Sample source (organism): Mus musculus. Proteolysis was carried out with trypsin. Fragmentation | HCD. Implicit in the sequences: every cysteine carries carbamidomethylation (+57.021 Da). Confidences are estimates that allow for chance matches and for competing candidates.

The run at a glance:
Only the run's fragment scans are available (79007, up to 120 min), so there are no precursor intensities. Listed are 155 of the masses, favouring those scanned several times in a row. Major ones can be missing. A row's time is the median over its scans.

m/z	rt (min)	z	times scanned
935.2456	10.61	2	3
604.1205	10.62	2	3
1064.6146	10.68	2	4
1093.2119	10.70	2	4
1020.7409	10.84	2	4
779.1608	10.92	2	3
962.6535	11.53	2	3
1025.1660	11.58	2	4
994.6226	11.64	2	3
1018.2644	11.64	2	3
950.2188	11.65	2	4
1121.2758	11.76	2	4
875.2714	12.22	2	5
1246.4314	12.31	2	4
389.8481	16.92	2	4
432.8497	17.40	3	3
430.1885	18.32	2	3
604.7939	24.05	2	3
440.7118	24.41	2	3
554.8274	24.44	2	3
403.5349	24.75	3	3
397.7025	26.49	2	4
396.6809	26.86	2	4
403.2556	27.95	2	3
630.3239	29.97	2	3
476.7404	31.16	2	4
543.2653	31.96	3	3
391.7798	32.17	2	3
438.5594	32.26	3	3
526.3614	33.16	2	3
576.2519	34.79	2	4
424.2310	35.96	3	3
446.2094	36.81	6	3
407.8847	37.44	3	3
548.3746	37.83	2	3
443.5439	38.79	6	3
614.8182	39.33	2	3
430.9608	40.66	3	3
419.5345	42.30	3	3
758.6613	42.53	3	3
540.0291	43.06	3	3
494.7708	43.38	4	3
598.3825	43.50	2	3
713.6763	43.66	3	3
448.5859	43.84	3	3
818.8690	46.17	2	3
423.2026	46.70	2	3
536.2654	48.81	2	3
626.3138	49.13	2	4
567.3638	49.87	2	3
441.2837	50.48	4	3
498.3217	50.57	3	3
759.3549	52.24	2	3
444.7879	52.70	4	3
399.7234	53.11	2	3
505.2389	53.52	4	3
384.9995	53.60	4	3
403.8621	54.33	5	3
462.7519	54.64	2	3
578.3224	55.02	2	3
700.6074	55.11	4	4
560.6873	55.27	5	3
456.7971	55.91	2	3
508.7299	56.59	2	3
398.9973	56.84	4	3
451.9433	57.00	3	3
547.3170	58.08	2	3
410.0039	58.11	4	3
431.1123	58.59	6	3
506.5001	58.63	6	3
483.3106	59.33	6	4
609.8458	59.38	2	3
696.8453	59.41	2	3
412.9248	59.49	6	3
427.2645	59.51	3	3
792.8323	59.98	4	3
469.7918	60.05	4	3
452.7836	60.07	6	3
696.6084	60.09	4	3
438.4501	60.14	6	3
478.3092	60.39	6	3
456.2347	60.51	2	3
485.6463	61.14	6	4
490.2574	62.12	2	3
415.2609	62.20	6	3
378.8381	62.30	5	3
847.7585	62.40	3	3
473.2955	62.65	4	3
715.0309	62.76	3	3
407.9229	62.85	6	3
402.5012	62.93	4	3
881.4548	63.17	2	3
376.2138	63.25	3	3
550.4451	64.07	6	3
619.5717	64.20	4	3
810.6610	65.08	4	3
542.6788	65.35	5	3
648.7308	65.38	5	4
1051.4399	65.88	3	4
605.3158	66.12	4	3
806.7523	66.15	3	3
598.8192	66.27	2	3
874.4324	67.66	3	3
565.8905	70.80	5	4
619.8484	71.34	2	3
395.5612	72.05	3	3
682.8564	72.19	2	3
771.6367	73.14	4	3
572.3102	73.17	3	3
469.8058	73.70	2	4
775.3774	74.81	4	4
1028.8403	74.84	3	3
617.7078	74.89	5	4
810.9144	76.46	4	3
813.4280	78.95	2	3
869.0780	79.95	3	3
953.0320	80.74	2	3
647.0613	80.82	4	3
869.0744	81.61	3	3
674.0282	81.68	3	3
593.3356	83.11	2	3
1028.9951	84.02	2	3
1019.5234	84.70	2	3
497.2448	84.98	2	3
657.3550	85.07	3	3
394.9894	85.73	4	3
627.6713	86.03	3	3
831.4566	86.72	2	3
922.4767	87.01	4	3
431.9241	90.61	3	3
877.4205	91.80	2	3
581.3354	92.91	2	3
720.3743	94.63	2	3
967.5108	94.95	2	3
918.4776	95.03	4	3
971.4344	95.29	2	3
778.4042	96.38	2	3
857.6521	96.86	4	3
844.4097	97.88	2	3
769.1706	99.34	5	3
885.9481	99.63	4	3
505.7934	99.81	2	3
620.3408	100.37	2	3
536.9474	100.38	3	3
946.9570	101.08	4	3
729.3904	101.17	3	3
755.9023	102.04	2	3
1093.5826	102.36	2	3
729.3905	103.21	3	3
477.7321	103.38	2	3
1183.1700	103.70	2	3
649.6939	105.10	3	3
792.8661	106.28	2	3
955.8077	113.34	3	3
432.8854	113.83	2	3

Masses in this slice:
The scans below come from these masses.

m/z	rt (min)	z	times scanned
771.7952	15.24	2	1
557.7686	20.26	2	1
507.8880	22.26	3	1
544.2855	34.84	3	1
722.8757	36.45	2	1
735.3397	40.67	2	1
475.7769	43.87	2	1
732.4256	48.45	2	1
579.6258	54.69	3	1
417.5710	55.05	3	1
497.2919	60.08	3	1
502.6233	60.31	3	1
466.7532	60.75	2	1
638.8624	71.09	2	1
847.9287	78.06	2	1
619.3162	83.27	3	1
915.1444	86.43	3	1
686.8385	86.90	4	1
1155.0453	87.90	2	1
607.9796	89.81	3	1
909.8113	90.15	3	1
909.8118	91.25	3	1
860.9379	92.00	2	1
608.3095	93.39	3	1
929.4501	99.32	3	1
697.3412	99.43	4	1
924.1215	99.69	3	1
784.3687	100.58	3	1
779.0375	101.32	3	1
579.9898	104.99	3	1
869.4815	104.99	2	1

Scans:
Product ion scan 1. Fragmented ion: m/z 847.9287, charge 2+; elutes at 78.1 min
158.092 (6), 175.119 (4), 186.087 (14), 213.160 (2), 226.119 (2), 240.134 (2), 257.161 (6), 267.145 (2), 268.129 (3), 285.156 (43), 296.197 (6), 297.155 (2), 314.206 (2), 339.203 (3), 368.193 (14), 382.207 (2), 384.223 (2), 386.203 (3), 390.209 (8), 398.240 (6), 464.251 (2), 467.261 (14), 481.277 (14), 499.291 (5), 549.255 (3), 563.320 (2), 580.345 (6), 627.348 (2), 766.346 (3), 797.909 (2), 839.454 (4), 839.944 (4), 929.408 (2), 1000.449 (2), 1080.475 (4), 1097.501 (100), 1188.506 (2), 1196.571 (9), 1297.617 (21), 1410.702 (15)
Fragment matches:
* 175.119 = y1 +R
* 390.209 = y3 +SQ
* 766.346 = y6 +FND
* 929.408 = y7 +Y
* 1000.449 = y8 +A
* 1097.501 = y9 +P
* 549.255 = y9++
* 1196.571 = y10 +V
* 1297.617 = y11 +T
* 1410.702 = y12 +I
* 186.087 = b2 +NA
* 285.156 = b3 +V
* 398.240 = b4 +I
* 499.291 = b5 +T
* 1080.475 = y9-NH3
* 267.145 = b3-H2O
* 268.129 = b3-NH3
* 481.277 = b5-H2O
* 580.345 = b6-H2O
* 158.092 = a2
* 257.161 = a3
* 213.160 = VI internal
* 296.197 = VIT-H2O internal
* 314.206 = VIT internal
Suggested sequence: NAVITVPAYFNDSQR
Estimated confidence: almost certain
Other contenders: n/a

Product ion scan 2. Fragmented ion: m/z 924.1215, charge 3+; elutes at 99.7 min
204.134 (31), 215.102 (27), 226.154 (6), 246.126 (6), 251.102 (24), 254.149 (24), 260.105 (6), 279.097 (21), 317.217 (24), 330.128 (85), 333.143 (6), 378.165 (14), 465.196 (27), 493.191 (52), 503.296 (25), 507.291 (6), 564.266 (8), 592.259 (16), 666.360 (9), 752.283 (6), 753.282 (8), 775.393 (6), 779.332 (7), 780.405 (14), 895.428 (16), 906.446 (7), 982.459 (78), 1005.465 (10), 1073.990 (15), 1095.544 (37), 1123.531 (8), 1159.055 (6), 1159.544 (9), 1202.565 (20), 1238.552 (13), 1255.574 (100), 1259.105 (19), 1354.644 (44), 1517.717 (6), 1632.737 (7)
Fragment matches:
* 775.393 = y13++
* 1005.465 = y17++
* 1073.990 = y18++ +H
* 1123.531 = y19++ +V
* 1159.055 = y20++ +A
* 1202.565 = y21++ +S
* 1259.105 = y22++ +I
* 254.149 = b2 +[Delta:H(2)C(2)]-VQ
* 507.291 = b5-H2O
* 226.154 = a2
Suggested sequence: [Delta:H(2)C(2)]-VQISAVHSEEDIDRCVEAFVEVGR
Estimated confidence: less likely
Other contenders: n/a

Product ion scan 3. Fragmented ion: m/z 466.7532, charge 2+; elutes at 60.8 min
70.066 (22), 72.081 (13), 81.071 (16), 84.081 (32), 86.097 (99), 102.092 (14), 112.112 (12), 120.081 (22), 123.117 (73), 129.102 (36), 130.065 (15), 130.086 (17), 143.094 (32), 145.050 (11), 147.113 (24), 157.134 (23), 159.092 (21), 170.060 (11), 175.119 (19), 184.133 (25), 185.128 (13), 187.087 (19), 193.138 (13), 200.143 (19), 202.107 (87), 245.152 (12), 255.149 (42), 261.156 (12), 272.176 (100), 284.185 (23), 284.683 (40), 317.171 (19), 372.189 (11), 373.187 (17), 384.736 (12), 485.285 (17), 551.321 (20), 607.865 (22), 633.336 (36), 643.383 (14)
Fragment matches:
* 147.113 = y1 +K
* 261.156 = y2 +N
* 633.336 = y5 +PFQ
* 317.171 = y5++
* 129.102 = y1-H2O
* 130.086 = y1-NH3
* 372.189 = y3-NH3
* 272.176 = a2
* 373.187 = PFQ internal
* 70.066 = imm(P)
* 84.081 = imm(K-NH3)
* 86.097 = imm(L/I)
* 120.081 = imm(F)
* 159.092 = imm(W)
Suggested sequence: WIPFQNK
Estimated confidence: almost certain
Other contenders: n/a

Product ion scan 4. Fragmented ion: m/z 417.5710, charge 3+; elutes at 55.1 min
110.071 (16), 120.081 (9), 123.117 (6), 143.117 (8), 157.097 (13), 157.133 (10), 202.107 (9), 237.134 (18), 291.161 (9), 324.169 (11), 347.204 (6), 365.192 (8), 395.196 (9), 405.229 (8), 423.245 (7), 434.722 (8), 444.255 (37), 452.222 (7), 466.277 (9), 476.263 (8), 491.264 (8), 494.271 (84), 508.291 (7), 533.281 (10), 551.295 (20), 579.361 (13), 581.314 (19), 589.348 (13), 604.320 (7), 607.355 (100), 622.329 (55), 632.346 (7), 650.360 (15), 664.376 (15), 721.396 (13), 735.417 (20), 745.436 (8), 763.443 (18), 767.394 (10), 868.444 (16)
Fragment matches:
* 347.204 = y3 +TAR
* 444.255 = y4 +P
* 581.314 = y5 +H
* 291.161 = y5++
* 767.394 = y6 +W
* 868.444 = y7 +T
* 434.722 = y7++
* 491.264 = y8++ +I
* 157.097 = b2 +VG
* 494.271 = b9-H2O++
* 110.071 = imm(H)
Suggested sequence: VGIITWHPTAR
Estimated confidence: almost certain
Other contenders: n/a

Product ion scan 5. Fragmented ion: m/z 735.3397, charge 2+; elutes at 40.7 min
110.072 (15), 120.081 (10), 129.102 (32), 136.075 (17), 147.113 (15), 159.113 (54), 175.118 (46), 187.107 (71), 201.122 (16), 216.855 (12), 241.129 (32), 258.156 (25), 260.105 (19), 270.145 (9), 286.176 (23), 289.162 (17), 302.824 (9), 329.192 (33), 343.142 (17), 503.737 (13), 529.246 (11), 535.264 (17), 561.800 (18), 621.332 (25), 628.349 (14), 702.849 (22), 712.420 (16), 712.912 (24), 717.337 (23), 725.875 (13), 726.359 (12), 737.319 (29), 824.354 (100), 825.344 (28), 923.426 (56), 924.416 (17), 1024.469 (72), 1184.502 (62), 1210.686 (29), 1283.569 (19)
Fragment matches:
* 175.118 = y1 +R
* 535.264 = y4 +CTV
* 737.319 = y6 +SD
* 824.354 = y7 +S
* 923.426 = y8 +V
* 1024.469 = y9 +T
* 1184.502 = y10 +C
* 1283.569 = y11 +V
* 187.107 = b2 +SV
* 286.176 = b3 +V
* 503.737 = y9-H2O++
* 529.246 = b5-H2O
* 159.113 = a2
* 201.122 = TV internal
* 260.105 = VC internal
Suggested sequence: SVVCTVSSDCTVR
Estimated confidence: almost certain
Other contenders: n/a

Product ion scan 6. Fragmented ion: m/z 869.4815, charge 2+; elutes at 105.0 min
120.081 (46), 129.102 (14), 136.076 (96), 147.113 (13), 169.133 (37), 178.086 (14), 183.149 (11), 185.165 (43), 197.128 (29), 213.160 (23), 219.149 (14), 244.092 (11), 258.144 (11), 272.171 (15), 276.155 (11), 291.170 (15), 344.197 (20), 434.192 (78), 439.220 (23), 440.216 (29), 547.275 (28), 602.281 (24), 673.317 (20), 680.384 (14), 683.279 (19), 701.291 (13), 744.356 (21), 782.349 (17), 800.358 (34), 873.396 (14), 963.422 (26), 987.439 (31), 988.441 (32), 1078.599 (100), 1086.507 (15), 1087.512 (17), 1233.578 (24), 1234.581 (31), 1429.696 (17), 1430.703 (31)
Fragment matches:
* 680.384 = y6
* 1078.599 = y10
* 434.192 = b3 +[Acetyl]-YID
* 547.275 = b4 +L
* 178.086 = a1
* 291.170 = a2
* 136.076 = imm(Y)
Suggested sequence: [Acetyl]-YIDLLPTSLPHAVTR
Estimated confidence: less likely
Other contenders: n/a

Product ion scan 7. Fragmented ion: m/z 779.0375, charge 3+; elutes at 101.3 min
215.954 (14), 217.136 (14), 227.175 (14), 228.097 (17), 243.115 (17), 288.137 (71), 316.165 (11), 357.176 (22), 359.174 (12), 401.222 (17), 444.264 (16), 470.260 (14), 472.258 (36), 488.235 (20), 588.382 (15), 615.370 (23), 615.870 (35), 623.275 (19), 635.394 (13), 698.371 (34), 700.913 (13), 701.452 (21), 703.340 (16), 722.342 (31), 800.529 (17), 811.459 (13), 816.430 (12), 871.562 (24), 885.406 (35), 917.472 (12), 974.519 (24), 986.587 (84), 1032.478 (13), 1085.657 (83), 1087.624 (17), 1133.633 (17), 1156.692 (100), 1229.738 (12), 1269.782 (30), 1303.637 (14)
Fragment matches:
* 623.275 = y5
* 722.342 = y6 +V
* 885.406 = y7 +Y
* 1032.478 = y8 +F
* 703.340 = b5
* 816.430 = b6 +L
* 917.472 = b7 +T
* 1303.637 = b11
Suggested sequence: [Delta:H(2)C(2)]-REYLDLTASNNFYVDDFAR
Estimated confidence: less likely
Other contenders: n/a

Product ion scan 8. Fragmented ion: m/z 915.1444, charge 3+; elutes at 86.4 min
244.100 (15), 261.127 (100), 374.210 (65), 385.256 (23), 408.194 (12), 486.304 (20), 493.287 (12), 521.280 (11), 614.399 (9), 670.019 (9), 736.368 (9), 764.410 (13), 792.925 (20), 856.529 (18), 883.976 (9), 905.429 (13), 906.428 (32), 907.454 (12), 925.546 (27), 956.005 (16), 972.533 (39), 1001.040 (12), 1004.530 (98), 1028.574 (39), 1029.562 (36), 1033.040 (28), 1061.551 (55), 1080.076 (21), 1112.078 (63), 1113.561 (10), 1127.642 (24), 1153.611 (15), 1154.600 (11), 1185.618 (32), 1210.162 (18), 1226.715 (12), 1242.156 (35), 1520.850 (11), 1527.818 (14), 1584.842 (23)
Fragment matches:
* 385.256 = y3 +PIR
* 486.304 = y4 +T
* 614.399 = y5 +K
* 856.529 = y7 +EL
* 1028.574 = y9 +GD
* 1127.642 = y10 +V
* 1226.715 = y11 +V
* 1527.818 = y14 +PGM[Oxidation]
* 764.410 = y14++
* 1584.842 = y15 +G
* 792.925 = y15++
* 956.005 = y18++ +PTQ
* 1004.530 = y19++ +P
* 1033.040 = y20++ +G
* 1061.551 = y21++ +G
* 1112.078 = y22++ +T
* 1185.618 = y23++ +F
* 1242.156 = y24++ +L
* 261.127 = b2 +IM[Oxidation]
* 374.210 = b3 +L
* 521.280 = b4 +F
* 736.368 = b7 +TGG
* 1520.850 = y15-CH4SO
* 972.533 = y19-CH4SO++
* 1001.040 = y20-CH4SO++
* 1080.076 = y22-CH4SO++
* 1153.611 = y23-CH4SO++
* 493.287 = a4
* 408.194 = M[Oxidation]LF internal
Suggested sequence: IM[Oxidation]LFTGGPPTQGPGM[Oxidation]VVGDELKTPIR
Estimated confidence: almost certain
Other contenders: n/a

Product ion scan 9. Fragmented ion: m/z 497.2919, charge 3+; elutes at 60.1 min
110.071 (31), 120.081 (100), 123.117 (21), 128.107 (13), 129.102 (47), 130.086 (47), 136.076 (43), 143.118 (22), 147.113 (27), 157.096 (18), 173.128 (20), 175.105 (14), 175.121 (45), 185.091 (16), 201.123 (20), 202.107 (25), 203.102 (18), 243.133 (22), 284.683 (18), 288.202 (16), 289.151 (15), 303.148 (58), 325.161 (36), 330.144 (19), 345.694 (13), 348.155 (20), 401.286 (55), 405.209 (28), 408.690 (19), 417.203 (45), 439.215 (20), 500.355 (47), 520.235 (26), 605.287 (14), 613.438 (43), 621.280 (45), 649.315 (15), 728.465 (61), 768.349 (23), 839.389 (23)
Fragment matches:
* 175.121 = y1 +R
* 288.202 = y2 +I
* 401.286 = y3 +I
* 500.355 = y4 +V
* 613.438 = y5 +L
* 728.465 = y6 +D
* 649.315 = b5
* 325.161 = b5++
* 439.215 = b7++ +LD
* 110.071 = imm(H)
Suggested sequence: [Delta:H(2)C(2)]-TRHNNLDLVIIR
Estimated confidence: about even
Other contenders: n/a

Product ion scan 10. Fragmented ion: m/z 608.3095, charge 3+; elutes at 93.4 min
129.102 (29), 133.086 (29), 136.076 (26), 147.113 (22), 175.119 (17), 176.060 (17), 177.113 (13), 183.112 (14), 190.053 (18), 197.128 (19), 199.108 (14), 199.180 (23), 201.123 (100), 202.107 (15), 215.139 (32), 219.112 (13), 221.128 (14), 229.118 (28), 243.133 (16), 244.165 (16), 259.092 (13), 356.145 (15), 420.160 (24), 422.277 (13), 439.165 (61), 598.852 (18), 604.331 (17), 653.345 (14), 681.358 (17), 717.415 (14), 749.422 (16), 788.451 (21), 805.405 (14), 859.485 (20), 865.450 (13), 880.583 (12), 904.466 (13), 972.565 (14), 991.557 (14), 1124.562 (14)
Fragment matches:
* 147.113 = y1 +K
* 422.277 = y3 +FK
* 681.358 = y6 +SGN[Deamidated]
* 1124.562 = y10
* 229.118 = b2 +DL
* 129.102 = y1-H2O
* 201.123 = a2
Suggested sequence: DLEEVLNSELSGN[Deamidated]FKK
Estimated confidence: about even
Other contenders: n/a

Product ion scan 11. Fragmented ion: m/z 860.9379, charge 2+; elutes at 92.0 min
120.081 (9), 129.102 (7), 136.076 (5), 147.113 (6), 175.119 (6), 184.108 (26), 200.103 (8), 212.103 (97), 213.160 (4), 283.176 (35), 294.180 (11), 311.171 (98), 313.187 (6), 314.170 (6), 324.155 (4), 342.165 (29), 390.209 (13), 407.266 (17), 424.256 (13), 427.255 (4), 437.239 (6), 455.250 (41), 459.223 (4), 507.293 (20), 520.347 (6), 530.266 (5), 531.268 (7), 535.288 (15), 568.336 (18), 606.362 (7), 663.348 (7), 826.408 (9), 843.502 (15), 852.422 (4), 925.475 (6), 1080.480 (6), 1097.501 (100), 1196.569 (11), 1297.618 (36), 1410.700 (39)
Relative to scan 1, this peptide measures about 26.02 Da heavier. The peaks in common include scan 1's y1, y3, y9, y10, y11 and y12. Moved by the same mass: scan 1's b2 to 212.103, b3 to 311.171, b4 to 424.256.
Fragment matches:
* 175.119 = y1 +R
* 390.209 = y3 +SQ
* 1097.501 = y9
* 1196.569 = y10 +V
* 1297.618 = y11 +T
* 1410.700 = y12 +I
* 212.103 = b2 +[Delta:H(2)C(2)]-NA
* 311.171 = b3 +V
* 424.256 = b4 +I
* 1080.480 = y9-NH3
* 507.293 = b5-H2O
* 606.362 = b6-H2O
* 184.108 = a2
* 283.176 = a3
* 852.422 = precursor-NH3++
* 213.160 = VI internal
* 120.081 = imm(F)
* 136.076 = imm(Y)
Suggested sequence: [Delta:H(2)C(2)]-NAVITVPAYFNDSQR
Estimated confidence: highly likely
Other contenders: n/a

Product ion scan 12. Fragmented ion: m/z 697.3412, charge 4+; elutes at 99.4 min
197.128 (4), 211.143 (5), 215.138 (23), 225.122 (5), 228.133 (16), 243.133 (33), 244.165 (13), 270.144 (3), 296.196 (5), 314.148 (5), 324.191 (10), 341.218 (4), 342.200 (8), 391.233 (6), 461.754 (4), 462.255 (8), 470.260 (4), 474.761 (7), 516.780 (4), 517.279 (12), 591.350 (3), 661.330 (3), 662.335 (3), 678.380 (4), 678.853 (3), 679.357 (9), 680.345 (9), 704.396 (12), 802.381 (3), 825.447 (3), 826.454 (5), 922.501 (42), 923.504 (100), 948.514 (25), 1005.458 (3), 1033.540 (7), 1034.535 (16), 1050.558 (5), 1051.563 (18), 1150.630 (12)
Fragment matches: -
Suggested sequence: no reliable match

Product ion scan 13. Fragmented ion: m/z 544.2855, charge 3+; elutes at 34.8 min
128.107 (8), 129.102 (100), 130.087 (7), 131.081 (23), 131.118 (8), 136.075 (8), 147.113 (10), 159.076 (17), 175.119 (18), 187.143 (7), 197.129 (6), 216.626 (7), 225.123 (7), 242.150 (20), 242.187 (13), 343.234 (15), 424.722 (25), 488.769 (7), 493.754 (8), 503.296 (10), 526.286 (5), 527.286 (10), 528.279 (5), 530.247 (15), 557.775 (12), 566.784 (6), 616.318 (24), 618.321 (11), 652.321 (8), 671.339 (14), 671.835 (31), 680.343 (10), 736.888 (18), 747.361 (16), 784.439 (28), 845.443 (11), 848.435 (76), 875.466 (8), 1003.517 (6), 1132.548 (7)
Fragment matches:
* 175.119 = y1 +R
* 503.296 = y4 +SQL
* 618.321 = y5 +D
* 747.361 = y6 +E
* 875.466 = y7 +K
* 1003.517 = y8 +Q
* 566.784 = y9++ +E
* 616.318 = y10++ +V
* 680.343 = y11++ +Q
* 736.888 = y12++ +L
* 159.076 = b2 +SA
* 493.754 = y8-NH3++
* 557.775 = y9-H2O++
* 671.339 = y11-H2O++
* 671.835 = y11-NH3++
* 131.081 = a2
Suggested sequence: SALQVEQKEDSQLR
Estimated confidence: almost certain
Other contenders: n/a

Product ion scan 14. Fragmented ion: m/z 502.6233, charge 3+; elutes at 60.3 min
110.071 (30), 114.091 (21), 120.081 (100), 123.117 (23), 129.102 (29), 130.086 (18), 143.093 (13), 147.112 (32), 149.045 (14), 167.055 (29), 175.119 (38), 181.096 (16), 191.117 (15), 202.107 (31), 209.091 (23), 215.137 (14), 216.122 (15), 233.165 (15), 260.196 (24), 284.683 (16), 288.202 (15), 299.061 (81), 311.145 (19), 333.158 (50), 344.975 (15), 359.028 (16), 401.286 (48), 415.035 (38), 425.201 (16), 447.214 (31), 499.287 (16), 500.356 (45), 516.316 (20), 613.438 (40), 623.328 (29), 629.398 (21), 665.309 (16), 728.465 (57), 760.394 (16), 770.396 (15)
Fragment matches:
* 175.119 = y1 +R
* 288.202 = y2 +I
* 401.286 = y3 +I
* 500.356 = y4 +V
* 613.438 = y5 +L
* 728.465 = y6 +D
* 665.309 = b5
* 333.158 = b5++
* 447.214 = b7++ +LD
* 110.071 = imm(H)
Suggested sequence: [Acetyl]-TRHNNLDLVIIR
Estimated confidence: about even
Other contenders: n/a

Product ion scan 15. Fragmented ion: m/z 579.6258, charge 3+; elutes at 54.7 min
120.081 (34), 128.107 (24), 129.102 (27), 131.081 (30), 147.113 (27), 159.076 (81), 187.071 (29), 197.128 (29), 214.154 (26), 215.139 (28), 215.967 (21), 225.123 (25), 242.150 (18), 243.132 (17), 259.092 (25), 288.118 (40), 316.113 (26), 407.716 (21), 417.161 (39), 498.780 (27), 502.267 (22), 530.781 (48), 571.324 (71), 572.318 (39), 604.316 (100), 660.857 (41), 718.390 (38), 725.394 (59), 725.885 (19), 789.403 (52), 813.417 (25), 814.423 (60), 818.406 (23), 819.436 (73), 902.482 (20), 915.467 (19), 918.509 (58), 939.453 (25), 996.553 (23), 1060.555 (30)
Fragment matches:
* 147.113 = y1 +K
* 789.403 = y7
* 902.482 = y8 +I
* 502.267 = y9++ +T
* 1060.555 = y10 +G
* 530.781 = y10++
* 604.316 = y11++ +F
* 660.857 = y12++ +I
* 818.406 = y15++ +GEE
* 159.076 = b2 +TG
* 288.118 = b3 +E
* 417.161 = b4 +E
* 129.102 = y1-H2O
* 996.553 = y10-CH4SO
* 498.780 = y10-CH4SO++
* 572.318 = y11-CH4SO++
* 131.081 = a2
* 187.071 = GE internal
* 197.128 = TI-H2O internal
* 215.139 = TI internal
* 225.123 = EI-H2O internal
* 243.132 = EI internal
* 259.092 = EE internal
* 316.113 = GEE internal
* 120.081 = imm(F)
Suggested sequence: TGEEIFGTIGM[Oxidation]RPNAK
Estimated confidence: almost certain
Other contenders: n/a

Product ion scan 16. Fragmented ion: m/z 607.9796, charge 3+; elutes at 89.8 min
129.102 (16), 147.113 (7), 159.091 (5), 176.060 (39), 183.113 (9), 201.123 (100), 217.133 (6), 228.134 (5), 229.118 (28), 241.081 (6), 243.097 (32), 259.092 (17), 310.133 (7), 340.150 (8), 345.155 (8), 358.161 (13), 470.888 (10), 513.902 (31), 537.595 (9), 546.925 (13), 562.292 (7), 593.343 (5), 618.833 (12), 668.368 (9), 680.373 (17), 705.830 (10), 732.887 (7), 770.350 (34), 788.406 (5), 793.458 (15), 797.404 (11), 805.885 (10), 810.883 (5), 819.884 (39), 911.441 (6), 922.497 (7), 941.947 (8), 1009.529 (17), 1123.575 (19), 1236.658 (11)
Fragment matches:
* 147.113 = y1 +K
* 593.343 = y5
* 680.373 = y6 +S
* 793.458 = y7 +L
* 922.497 = y8 +E
* 1009.529 = y9 +S
* 1123.575 = y10 +N
* 562.292 = y10++
* 1236.658 = y11 +L
* 618.833 = y11++
* 668.368 = y12++ +V
* 732.887 = y13++ +E
* 797.404 = y14++ +E
* 229.118 = b2 +DL
* 358.161 = b3 +E
* 129.102 = y1-H2O
* 788.406 = y14-H2O++
* 340.150 = b3-H2O
* 201.123 = a2
* 228.134 = LN internal
* 241.081 = EE-H2O internal
* 259.092 = EE internal
Suggested sequence: DLEEVLNSELSGNFKK
Estimated confidence: almost certain
Other contenders: n/a

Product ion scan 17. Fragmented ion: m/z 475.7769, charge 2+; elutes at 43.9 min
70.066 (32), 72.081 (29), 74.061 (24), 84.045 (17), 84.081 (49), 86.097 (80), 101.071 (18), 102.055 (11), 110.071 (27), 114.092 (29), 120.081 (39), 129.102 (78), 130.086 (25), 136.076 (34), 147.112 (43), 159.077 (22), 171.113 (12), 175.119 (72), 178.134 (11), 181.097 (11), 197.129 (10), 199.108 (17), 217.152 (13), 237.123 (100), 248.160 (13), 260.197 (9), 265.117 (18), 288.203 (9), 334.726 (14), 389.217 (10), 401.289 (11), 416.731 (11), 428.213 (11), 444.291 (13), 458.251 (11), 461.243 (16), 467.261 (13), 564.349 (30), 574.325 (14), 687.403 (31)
Fragment matches:
* 147.112 = y1 +K
* 248.160 = y2 +T
* 129.102 = y1-H2O
* 130.086 = y1-NH3
* 467.261 = precursor-NH3++
* 389.217 = LQF internal
* 74.061 = imm(T)
* 84.045 = imm(Q-NH3)
* 84.081 = imm(K-NH3)
* 86.097 = imm(L/I)
* 101.071 = imm(Q)
* 120.081 = imm(F)
Suggested sequence: KLQFWTK
Estimated confidence: highly likely
Other contenders: n/a

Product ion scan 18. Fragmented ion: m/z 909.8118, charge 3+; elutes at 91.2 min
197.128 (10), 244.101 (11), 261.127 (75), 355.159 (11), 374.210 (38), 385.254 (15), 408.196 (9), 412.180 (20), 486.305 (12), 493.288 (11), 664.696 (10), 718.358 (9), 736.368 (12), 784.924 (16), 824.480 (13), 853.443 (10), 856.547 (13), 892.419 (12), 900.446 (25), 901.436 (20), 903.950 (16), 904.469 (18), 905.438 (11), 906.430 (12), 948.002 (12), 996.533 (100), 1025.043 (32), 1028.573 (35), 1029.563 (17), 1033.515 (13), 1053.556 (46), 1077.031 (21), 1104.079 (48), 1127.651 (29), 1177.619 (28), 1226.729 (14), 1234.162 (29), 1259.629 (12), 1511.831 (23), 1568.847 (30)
Relative to scan 8, this peptide measures about 16.00 Da lighter. Shared peaks include scan 8's b2, b3, b7, y3, y4, y9, y10 and y11. Shifted by that mass, divided by the ion's charge: scan 8's y14 to 1511.831, y15 to 1568.847, y15++ to 784.924, y18++ to 948.002, y19++ to 996.533.
Fragment matches:
* 385.254 = y3 +PIR
* 486.305 = y4 +T
* 1028.573 = y9
* 1127.651 = y10 +V
* 1226.729 = y11 +V
* 1511.831 = y14 +PGM
* 1568.847 = y15 +G
* 784.924 = y15++
* 948.002 = y18++ +PTQ
* 996.533 = y19++ +P
* 1025.043 = y20++ +G
* 1053.556 = y21++ +G
* 1104.079 = y22++ +T
* 1177.619 = y23++ +F
* 1234.162 = y24++ +L
* 261.127 = b2 +IM[Oxidation]
* 374.210 = b3 +L
* 736.368 = b7
* 197.128 = b2-CH4SO
* 718.358 = b7-H2O
* 408.196 = M[Oxidation]LF internal
Suggested sequence: IM[Oxidation]LFTGGPPTQGPGMVVGDELKTPIR
Estimated confidence: almost certain
Other contenders: n/a

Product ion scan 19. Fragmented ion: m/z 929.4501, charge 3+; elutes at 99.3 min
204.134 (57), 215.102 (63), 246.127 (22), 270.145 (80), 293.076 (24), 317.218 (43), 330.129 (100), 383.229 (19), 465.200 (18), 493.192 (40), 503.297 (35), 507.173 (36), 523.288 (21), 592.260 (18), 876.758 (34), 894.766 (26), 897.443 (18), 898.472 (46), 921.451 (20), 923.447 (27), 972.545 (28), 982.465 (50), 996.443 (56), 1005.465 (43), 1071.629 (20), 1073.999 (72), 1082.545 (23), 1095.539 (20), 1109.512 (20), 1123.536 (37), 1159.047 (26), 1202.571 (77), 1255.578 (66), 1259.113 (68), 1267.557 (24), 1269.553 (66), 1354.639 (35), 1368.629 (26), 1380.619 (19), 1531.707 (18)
Fragment matches:
* 897.443 = y15++
* 1073.999 = y18++ +HSE
* 1123.536 = y19++ +V
* 1159.047 = y20++ +A
* 1202.571 = y21++ +S
* 1259.113 = y22++ +I
* 270.145 = b2 +[Acetyl]-VQ
* 383.229 = b3 +I
* 1005.465 = b17++
* 523.288 = b5-H2O
* 923.447 = precursor-H2O+++
Suggested sequence: [Acetyl]-VQISAVHSEEDIDRCVEAFVEVGR
Estimated confidence: less likely
Other contenders: n/a

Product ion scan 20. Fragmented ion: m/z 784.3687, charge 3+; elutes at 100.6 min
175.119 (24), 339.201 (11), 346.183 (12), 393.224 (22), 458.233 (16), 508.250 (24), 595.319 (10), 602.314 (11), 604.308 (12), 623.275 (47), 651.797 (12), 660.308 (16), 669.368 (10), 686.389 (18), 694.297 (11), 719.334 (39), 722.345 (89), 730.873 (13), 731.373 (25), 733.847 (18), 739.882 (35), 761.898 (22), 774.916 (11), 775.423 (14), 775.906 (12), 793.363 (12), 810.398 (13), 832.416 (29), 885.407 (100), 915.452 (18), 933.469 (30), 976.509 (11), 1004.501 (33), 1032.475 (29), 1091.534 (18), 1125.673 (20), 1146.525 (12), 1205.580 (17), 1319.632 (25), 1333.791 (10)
Fragment matches:
* 175.119 = y1 +R
* 393.224 = y3 +FA
* 508.250 = y4 +D
* 623.275 = y5 +D
* 722.345 = y6 +V
* 885.407 = y7 +Y
* 1032.475 = y8 +F
* 1146.525 = y9 +N
* 604.308 = b4
* 719.334 = b5 +D
* 832.416 = b6 +L
* 933.469 = b7 +T
* 1004.501 = b8 +A
* 1091.534 = b9 +S
* 1205.580 = b10 +N
* 660.308 = b11++ +N
* 733.847 = b12++ +F
* 915.452 = b7-H2O
* 458.233 = b7-H2O++
* 651.797 = b11-NH3++
* 976.509 = a8
Suggested sequence: [Acetyl]-REYLDLTASNNFYVDDFAR
Estimated confidence: about even
Other contenders: n/a

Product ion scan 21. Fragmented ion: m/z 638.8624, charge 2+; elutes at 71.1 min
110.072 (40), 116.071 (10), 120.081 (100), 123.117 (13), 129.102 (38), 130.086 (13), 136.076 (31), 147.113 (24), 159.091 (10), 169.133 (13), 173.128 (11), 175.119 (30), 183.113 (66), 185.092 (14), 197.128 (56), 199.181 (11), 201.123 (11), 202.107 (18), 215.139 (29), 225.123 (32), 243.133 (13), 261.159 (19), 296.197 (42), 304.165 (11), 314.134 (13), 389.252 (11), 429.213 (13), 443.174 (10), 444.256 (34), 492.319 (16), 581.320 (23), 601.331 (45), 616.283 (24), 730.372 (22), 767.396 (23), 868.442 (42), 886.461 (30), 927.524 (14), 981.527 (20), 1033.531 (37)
Relative to scan 4, this peptide measures about 26.02 Da heavier. Recurring here: that scan's y4, y5, y6 and y7. Moved by the same mass: that scan's b2 to 183.113.
Fragment matches:
* 175.119 = y1 +R
* 444.256 = y4 +PTA
* 581.320 = y5 +H
* 767.396 = y6 +W
* 868.442 = y7 +T
* 981.527 = y8 +I
* 183.113 = b2 +[Delta:H(2)C(2)]-VG
* 296.197 = b3 +I
* 492.319 = b5-H2O
* 110.072 = imm(H)
* 159.091 = imm(W)
Suggested sequence: [Delta:H(2)C(2)]-VGIITWHPTAR
Estimated confidence: more likely than not
Other contenders: n/a

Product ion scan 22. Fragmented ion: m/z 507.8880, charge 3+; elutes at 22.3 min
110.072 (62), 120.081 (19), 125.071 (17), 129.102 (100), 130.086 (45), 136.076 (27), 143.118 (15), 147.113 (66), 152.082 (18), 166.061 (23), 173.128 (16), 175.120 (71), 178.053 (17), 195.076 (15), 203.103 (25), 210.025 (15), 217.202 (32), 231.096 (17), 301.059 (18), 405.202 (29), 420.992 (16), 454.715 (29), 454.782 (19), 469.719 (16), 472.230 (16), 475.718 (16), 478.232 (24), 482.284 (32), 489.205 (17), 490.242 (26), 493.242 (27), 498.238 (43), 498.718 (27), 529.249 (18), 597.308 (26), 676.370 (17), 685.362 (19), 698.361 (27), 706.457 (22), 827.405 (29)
Fragment matches:
* 175.120 = y1 +R
* 482.284 = y4 +GHL
* 597.308 = y5 +D
* 698.361 = y6 +T
* 827.405 = y7 +E
* 529.249 = y9++ +TE
* 405.202 = y7-H2O++
* 469.719 = y8-H2O++
* 110.072 = imm(H)
Suggested sequence: M[Oxidation]STETEETDGHLR
Estimated confidence: almost certain
Other contenders: n/a

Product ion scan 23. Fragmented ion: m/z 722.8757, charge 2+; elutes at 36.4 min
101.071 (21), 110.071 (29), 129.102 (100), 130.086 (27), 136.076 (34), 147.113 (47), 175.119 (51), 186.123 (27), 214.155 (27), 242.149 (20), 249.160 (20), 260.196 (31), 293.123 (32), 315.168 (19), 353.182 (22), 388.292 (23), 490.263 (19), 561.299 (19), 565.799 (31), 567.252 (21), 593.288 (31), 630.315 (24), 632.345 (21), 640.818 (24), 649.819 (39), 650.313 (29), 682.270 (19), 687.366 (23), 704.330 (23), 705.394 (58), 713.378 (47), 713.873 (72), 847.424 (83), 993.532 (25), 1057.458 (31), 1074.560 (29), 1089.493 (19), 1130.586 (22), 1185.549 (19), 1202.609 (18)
Fragment matches:
* 147.113 = y1 +K
* 260.196 = y2 +L
* 388.292 = y3 +K
* 993.532 = y8
* 1130.586 = y9 +H
* 565.799 = y9++
* 630.315 = y10++ +E
* 186.123 = b2 +GK
* 315.168 = b3 +E
* 567.252 = b5 +HD
* 682.270 = b6 +D
* 1057.458 = b9 +IFD
* 1185.549 = b10 +K
* 593.288 = b10++
* 649.819 = b11++ +L
* 129.102 = y1-H2O
* 130.086 = y1-NH3
* 640.818 = b11-H2O++
* 713.873 = precursor-H2O++
* 110.071 = imm(H)
Suggested sequence: GKEHDDIFDKLK
Estimated confidence: almost certain
Other contenders: n/a

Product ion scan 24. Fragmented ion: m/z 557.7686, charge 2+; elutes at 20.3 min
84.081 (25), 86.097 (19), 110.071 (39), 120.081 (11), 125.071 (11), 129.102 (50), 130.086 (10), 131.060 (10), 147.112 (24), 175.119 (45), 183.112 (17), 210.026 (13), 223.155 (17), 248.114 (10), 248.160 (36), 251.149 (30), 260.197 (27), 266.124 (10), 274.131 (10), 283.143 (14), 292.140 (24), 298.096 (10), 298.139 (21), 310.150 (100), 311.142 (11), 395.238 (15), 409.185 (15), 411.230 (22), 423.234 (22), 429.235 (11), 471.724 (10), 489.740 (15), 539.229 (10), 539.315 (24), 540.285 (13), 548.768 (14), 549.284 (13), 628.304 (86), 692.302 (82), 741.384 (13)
Fragment matches:
* 175.119 = y1 +R
* 409.185 = y3 +SM[Oxidation]
* 692.302 = y6 +PAD
* 471.724 = y8++ +HL
* 310.150 = b3 +ATH
* 423.234 = b4 +L
* 628.304 = y6-CH4SO
* 741.384 = y7-CH4SO
* 292.140 = b3-H2O
* 395.238 = a4
* 548.768 = precursor-H2O++
* 86.097 = imm(L/I)
* 110.071 = imm(H)
Suggested sequence: ATHLPADSM[Oxidation]R
Estimated confidence: almost certain
Other contenders: n/a

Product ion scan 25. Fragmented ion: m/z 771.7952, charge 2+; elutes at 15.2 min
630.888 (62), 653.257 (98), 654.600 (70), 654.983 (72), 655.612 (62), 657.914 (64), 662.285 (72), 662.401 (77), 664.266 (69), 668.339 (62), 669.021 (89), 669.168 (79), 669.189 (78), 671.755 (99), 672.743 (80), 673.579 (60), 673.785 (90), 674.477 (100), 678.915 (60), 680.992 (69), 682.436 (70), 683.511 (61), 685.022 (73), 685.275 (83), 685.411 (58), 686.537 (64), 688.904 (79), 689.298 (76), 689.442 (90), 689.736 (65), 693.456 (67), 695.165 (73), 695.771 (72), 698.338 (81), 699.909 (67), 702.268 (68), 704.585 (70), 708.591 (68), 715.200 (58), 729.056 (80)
Fragment matches: -
Suggested sequence: no peptide assigned

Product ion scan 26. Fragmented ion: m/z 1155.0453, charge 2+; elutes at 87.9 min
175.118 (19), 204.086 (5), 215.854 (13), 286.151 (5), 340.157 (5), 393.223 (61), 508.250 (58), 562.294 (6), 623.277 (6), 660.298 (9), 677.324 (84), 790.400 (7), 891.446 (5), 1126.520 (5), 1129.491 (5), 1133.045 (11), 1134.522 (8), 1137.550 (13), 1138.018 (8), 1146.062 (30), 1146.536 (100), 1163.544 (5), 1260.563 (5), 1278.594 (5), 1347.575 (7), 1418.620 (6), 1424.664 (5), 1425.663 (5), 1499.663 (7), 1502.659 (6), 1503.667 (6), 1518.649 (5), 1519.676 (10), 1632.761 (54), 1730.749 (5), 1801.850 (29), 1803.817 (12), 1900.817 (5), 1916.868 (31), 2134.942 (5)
Fragment matches:
* 175.118 = y1 +R
* 393.223 = y3 +FA
* 508.250 = y4 +D
* 623.277 = y5 +D
* 1146.536 = y9
* 1260.563 = y10 +N
* 1347.575 = y11 +S
* 1418.620 = y12 +A
* 1519.676 = y13 +T
* 1632.761 = y14 +L
* 286.151 = b2 +RE
* 562.294 = b4 +YL
* 677.324 = b5 +D
* 790.400 = b6 +L
* 891.446 = b7 +T
* 1424.664 = b12
* 1801.850 = b15 +YVD
* 1916.868 = b16 +D
* 2134.942 = b18 +FA
* 1129.491 = y9-NH3
* 1502.659 = y13-NH3
* 1730.749 = y15-NH3
* 660.298 = b5-NH3
* 1425.663 = b12 isotope
* 1503.667 = y13-NH3 isotope
Suggested sequence: REYLDLTASNNFYVDDFAR
Estimated confidence: almost certain
Other contenders: n/a

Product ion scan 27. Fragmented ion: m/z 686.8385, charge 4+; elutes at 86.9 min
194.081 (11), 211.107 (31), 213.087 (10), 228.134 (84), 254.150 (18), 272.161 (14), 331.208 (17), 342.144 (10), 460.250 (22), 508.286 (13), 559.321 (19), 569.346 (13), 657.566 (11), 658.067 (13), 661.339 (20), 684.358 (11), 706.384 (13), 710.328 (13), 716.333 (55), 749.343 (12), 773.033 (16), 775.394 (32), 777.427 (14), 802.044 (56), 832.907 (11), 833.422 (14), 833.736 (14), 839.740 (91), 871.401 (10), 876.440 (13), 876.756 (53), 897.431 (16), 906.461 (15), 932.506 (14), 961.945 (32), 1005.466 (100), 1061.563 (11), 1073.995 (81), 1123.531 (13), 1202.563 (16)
Fragment matches:
* 331.208 = y3 +VGR
* 460.250 = y4 +E
* 559.321 = y5 +V
* 706.384 = y6 +F
* 777.427 = y7 +A
* 906.461 = y8 +E
* 661.339 = y11++ +RCV
* 775.394 = y13++ +ID
* 832.907 = y14++ +D
* 897.431 = y15++ +E
* 961.945 = y16++ +E
* 1005.466 = y17++ +S
* 1073.995 = y18++ +H
* 716.333 = y18+++
* 1123.531 = y19++ +V
* 773.033 = y20+++ +A
* 1202.563 = y21++ +S
* 802.044 = y21+++
* 839.740 = y22+++ +I
* 228.134 = b2 +VQ
* 211.107 = b2-NH3
* 254.150 = ISA-H2O internal
* 272.161 = ISA internal
Suggested sequence: VQISAVHSEEDIDRCVEAFVEVGR
Estimated confidence: almost certain
Other contenders: n/a

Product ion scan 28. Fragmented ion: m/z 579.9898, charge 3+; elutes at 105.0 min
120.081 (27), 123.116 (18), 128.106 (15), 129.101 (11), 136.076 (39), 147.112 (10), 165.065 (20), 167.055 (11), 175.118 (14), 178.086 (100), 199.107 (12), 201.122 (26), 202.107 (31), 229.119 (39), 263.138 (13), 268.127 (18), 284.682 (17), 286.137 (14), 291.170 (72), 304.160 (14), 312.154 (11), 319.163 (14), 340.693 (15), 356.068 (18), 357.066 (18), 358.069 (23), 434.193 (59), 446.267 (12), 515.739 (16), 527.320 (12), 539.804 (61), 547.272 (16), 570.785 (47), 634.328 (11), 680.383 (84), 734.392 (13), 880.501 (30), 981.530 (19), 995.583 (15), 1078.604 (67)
Fragment matches:
* 175.118 = y1 +R
* 446.267 = y4 +AVT
* 680.383 = y6 +PH
* 340.693 = y6++
* 880.501 = y8 +SL
* 981.530 = y9 +T
* 1078.604 = y10 +P
* 539.804 = y10++
* 319.163 = b2 +[Acetyl]-YI
* 434.193 = b3 +D
* 547.272 = b4 +L
* 178.086 = a1
* 291.170 = a2
* 199.107 = PT internal
* 201.122 = SL internal
* 229.119 = ID internal
* 268.127 = PTS-H2O internal
* 286.137 = PTS internal
* 136.076 = imm(Y)
Suggested sequence: [Acetyl]-YIDLLPTSLPHAVTR
Estimated confidence: highly likely
Other contenders: n/a

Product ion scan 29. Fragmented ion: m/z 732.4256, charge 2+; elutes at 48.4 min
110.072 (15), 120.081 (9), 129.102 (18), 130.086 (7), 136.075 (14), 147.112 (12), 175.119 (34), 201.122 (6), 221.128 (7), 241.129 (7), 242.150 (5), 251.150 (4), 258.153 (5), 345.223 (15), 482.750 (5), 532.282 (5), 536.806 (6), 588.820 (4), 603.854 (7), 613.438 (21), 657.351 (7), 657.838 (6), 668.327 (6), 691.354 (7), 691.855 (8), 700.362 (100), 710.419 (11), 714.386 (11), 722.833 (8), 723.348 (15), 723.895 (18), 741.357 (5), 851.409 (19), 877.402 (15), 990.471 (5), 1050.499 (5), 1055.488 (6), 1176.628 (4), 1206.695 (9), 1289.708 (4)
Fragment matches:
* 175.119 = y1 +R
* 613.438 = y5
* 1206.695 = y10
* 603.854 = y10++
* 258.153 = b2 +TR
* 851.409 = b7
* 482.750 = b8++ +L
* 532.282 = b9++ +V
* 1176.628 = b10 +I
* 588.820 = b10++
* 1289.708 = b11 +I
* 241.129 = b2-NH3
* 110.072 = imm(H)
Suggested sequence: TRHNNLDLVIIR
Estimated confidence: almost certain
Other contenders: n/a

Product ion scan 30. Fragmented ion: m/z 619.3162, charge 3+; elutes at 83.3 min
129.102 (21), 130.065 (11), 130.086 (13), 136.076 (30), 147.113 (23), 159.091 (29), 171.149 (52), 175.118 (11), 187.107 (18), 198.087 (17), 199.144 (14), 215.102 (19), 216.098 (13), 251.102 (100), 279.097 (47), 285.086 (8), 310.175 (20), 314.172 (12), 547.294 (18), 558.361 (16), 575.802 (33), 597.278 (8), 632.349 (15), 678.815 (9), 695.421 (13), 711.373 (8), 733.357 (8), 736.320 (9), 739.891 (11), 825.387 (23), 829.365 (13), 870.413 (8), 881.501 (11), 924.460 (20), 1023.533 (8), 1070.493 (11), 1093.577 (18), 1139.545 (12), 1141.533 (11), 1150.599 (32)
Fragment matches:
* 147.113 = y1 +K
* 558.361 = y6
* 695.421 = y7 +H
* 881.501 = y8 +W
* 1093.577 = y10 +PD
* 547.294 = y10++
* 1150.599 = y11 +G
* 575.802 = y11++
* 632.349 = y12++ +L
* 711.373 = y14++ +SA
* 739.891 = y15++ +G
* 279.097 = b2 +DY
* 129.102 = y1-H2O
* 130.086 = y1-NH3
* 251.102 = a2
* 198.087 = GSA-H2O internal
* 216.098 = GSA internal
* 136.076 = imm(Y)
* 159.091 = imm(W)
Suggested sequence: DYVGSALGPDWHGGLALK
Estimated confidence: almost certain
Other contenders: n/a

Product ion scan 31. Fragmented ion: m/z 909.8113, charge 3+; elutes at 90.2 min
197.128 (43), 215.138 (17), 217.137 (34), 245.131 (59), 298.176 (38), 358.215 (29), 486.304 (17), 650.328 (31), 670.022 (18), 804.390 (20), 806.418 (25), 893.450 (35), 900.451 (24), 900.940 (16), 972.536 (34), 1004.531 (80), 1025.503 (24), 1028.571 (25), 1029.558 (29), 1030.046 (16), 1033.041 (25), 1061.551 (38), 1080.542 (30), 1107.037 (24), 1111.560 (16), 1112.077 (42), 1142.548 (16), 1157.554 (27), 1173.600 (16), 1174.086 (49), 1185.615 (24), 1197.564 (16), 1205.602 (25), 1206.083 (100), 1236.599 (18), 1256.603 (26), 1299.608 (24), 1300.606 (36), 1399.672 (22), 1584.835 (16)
Against scan 8, the neutral mass is about 16.00 Da lighter. The peaks in common include that scan's y4, y9, y15, y19++, y20++, y21++, y22++ and y23++. Moved by the same mass: that scan's b2 to 245.131, b3 to 358.215.
Fragment matches:
* 486.304 = y4
* 1028.571 = y9
* 1584.835 = y15
* 1004.531 = y19++
* 1033.041 = y20++ +G
* 1061.551 = y21++ +G
* 1112.077 = y22++ +T
* 1185.615 = y23++ +F
* 245.131 = b2 +IM
* 358.215 = b3 +L
* 972.536 = y19-CH4SO++
* 1029.558 = y21-CH4SO++
* 217.137 = a2
Suggested sequence: IMLFTGGPPTQGPGM[Oxidation]VVGDELKTPIR
Estimated confidence: highly likely
Other contenders: n/a
Another precursor seems to contribute: LTTPTYGDLNHLVSATM[Oxidation]SGVTTCLR, charge 3, m/z 908.78; its peaks: b2 215.138, y5 650.328, y7 806.418, y8 893.450, y12 1299.608

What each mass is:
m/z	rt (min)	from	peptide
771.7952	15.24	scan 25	unknown
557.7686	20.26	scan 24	ATHLPADSM[Oxidation]R
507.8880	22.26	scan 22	M[Oxidation]STETEETDGHLR
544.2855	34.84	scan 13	SALQVEQKEDSQLR
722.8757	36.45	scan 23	GKEHDDIFDKLK
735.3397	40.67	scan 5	SVVCTVSSDCTVR
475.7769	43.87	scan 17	KLQFWTK
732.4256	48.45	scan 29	TRHNNLDLVIIR
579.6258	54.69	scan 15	TGEEIFGTIGM[Oxidation]RPNAK
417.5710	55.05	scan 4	VGIITWHPTAR
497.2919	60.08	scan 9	[Delta:H(2)C(2)]-TRHNNLDLVIIR (only a guess)
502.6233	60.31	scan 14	[Acetyl]-TRHNNLDLVIIR (only a guess)
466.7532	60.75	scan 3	WIPFQNK
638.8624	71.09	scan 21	[Delta:H(2)C(2)]-VGIITWHPTAR (uncertain)
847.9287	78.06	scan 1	NAVITVPAYFNDSQR
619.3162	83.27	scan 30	DYVGSALGPDWHGGLALK
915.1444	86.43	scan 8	IM[Oxidation]LFTGGPPTQGPGM[Oxidation]VVGDELKTPIR
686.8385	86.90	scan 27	VQISAVHSEEDIDRCVEAFVEVGR
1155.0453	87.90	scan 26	REYLDLTASNNFYVDDFAR
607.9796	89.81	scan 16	DLEEVLNSELSGNFKK
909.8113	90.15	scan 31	IMLFTGGPPTQGPGM[Oxidation]VVGDELKTPIR
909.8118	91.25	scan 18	IM[Oxidation]LFTGGPPTQGPGMVVGDELKTPIR
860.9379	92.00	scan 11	[Delta:H(2)C(2)]-NAVITVPAYFNDSQR
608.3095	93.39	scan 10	DLEEVLNSELSGN[Deamidated]FKK (uncertain)
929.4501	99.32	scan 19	[Acetyl]-VQISAVHSEEDIDRCVEAFVEVGR (only a guess)
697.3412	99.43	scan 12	unknown
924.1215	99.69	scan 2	[Delta:H(2)C(2)]-VQISAVHSEEDIDRCVEAFVEVGR (only a guess)
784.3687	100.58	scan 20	[Acetyl]-REYLDLTASNNFYVDDFAR (uncertain)
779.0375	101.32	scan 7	[Delta:H(2)C(2)]-REYLDLTASNNFYVDDFAR (only a guess)
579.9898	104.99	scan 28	[Acetyl]-YIDLLPTSLPHAVTR
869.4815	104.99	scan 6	[Acetyl]-YIDLLPTSLPHAVTR (only a guess)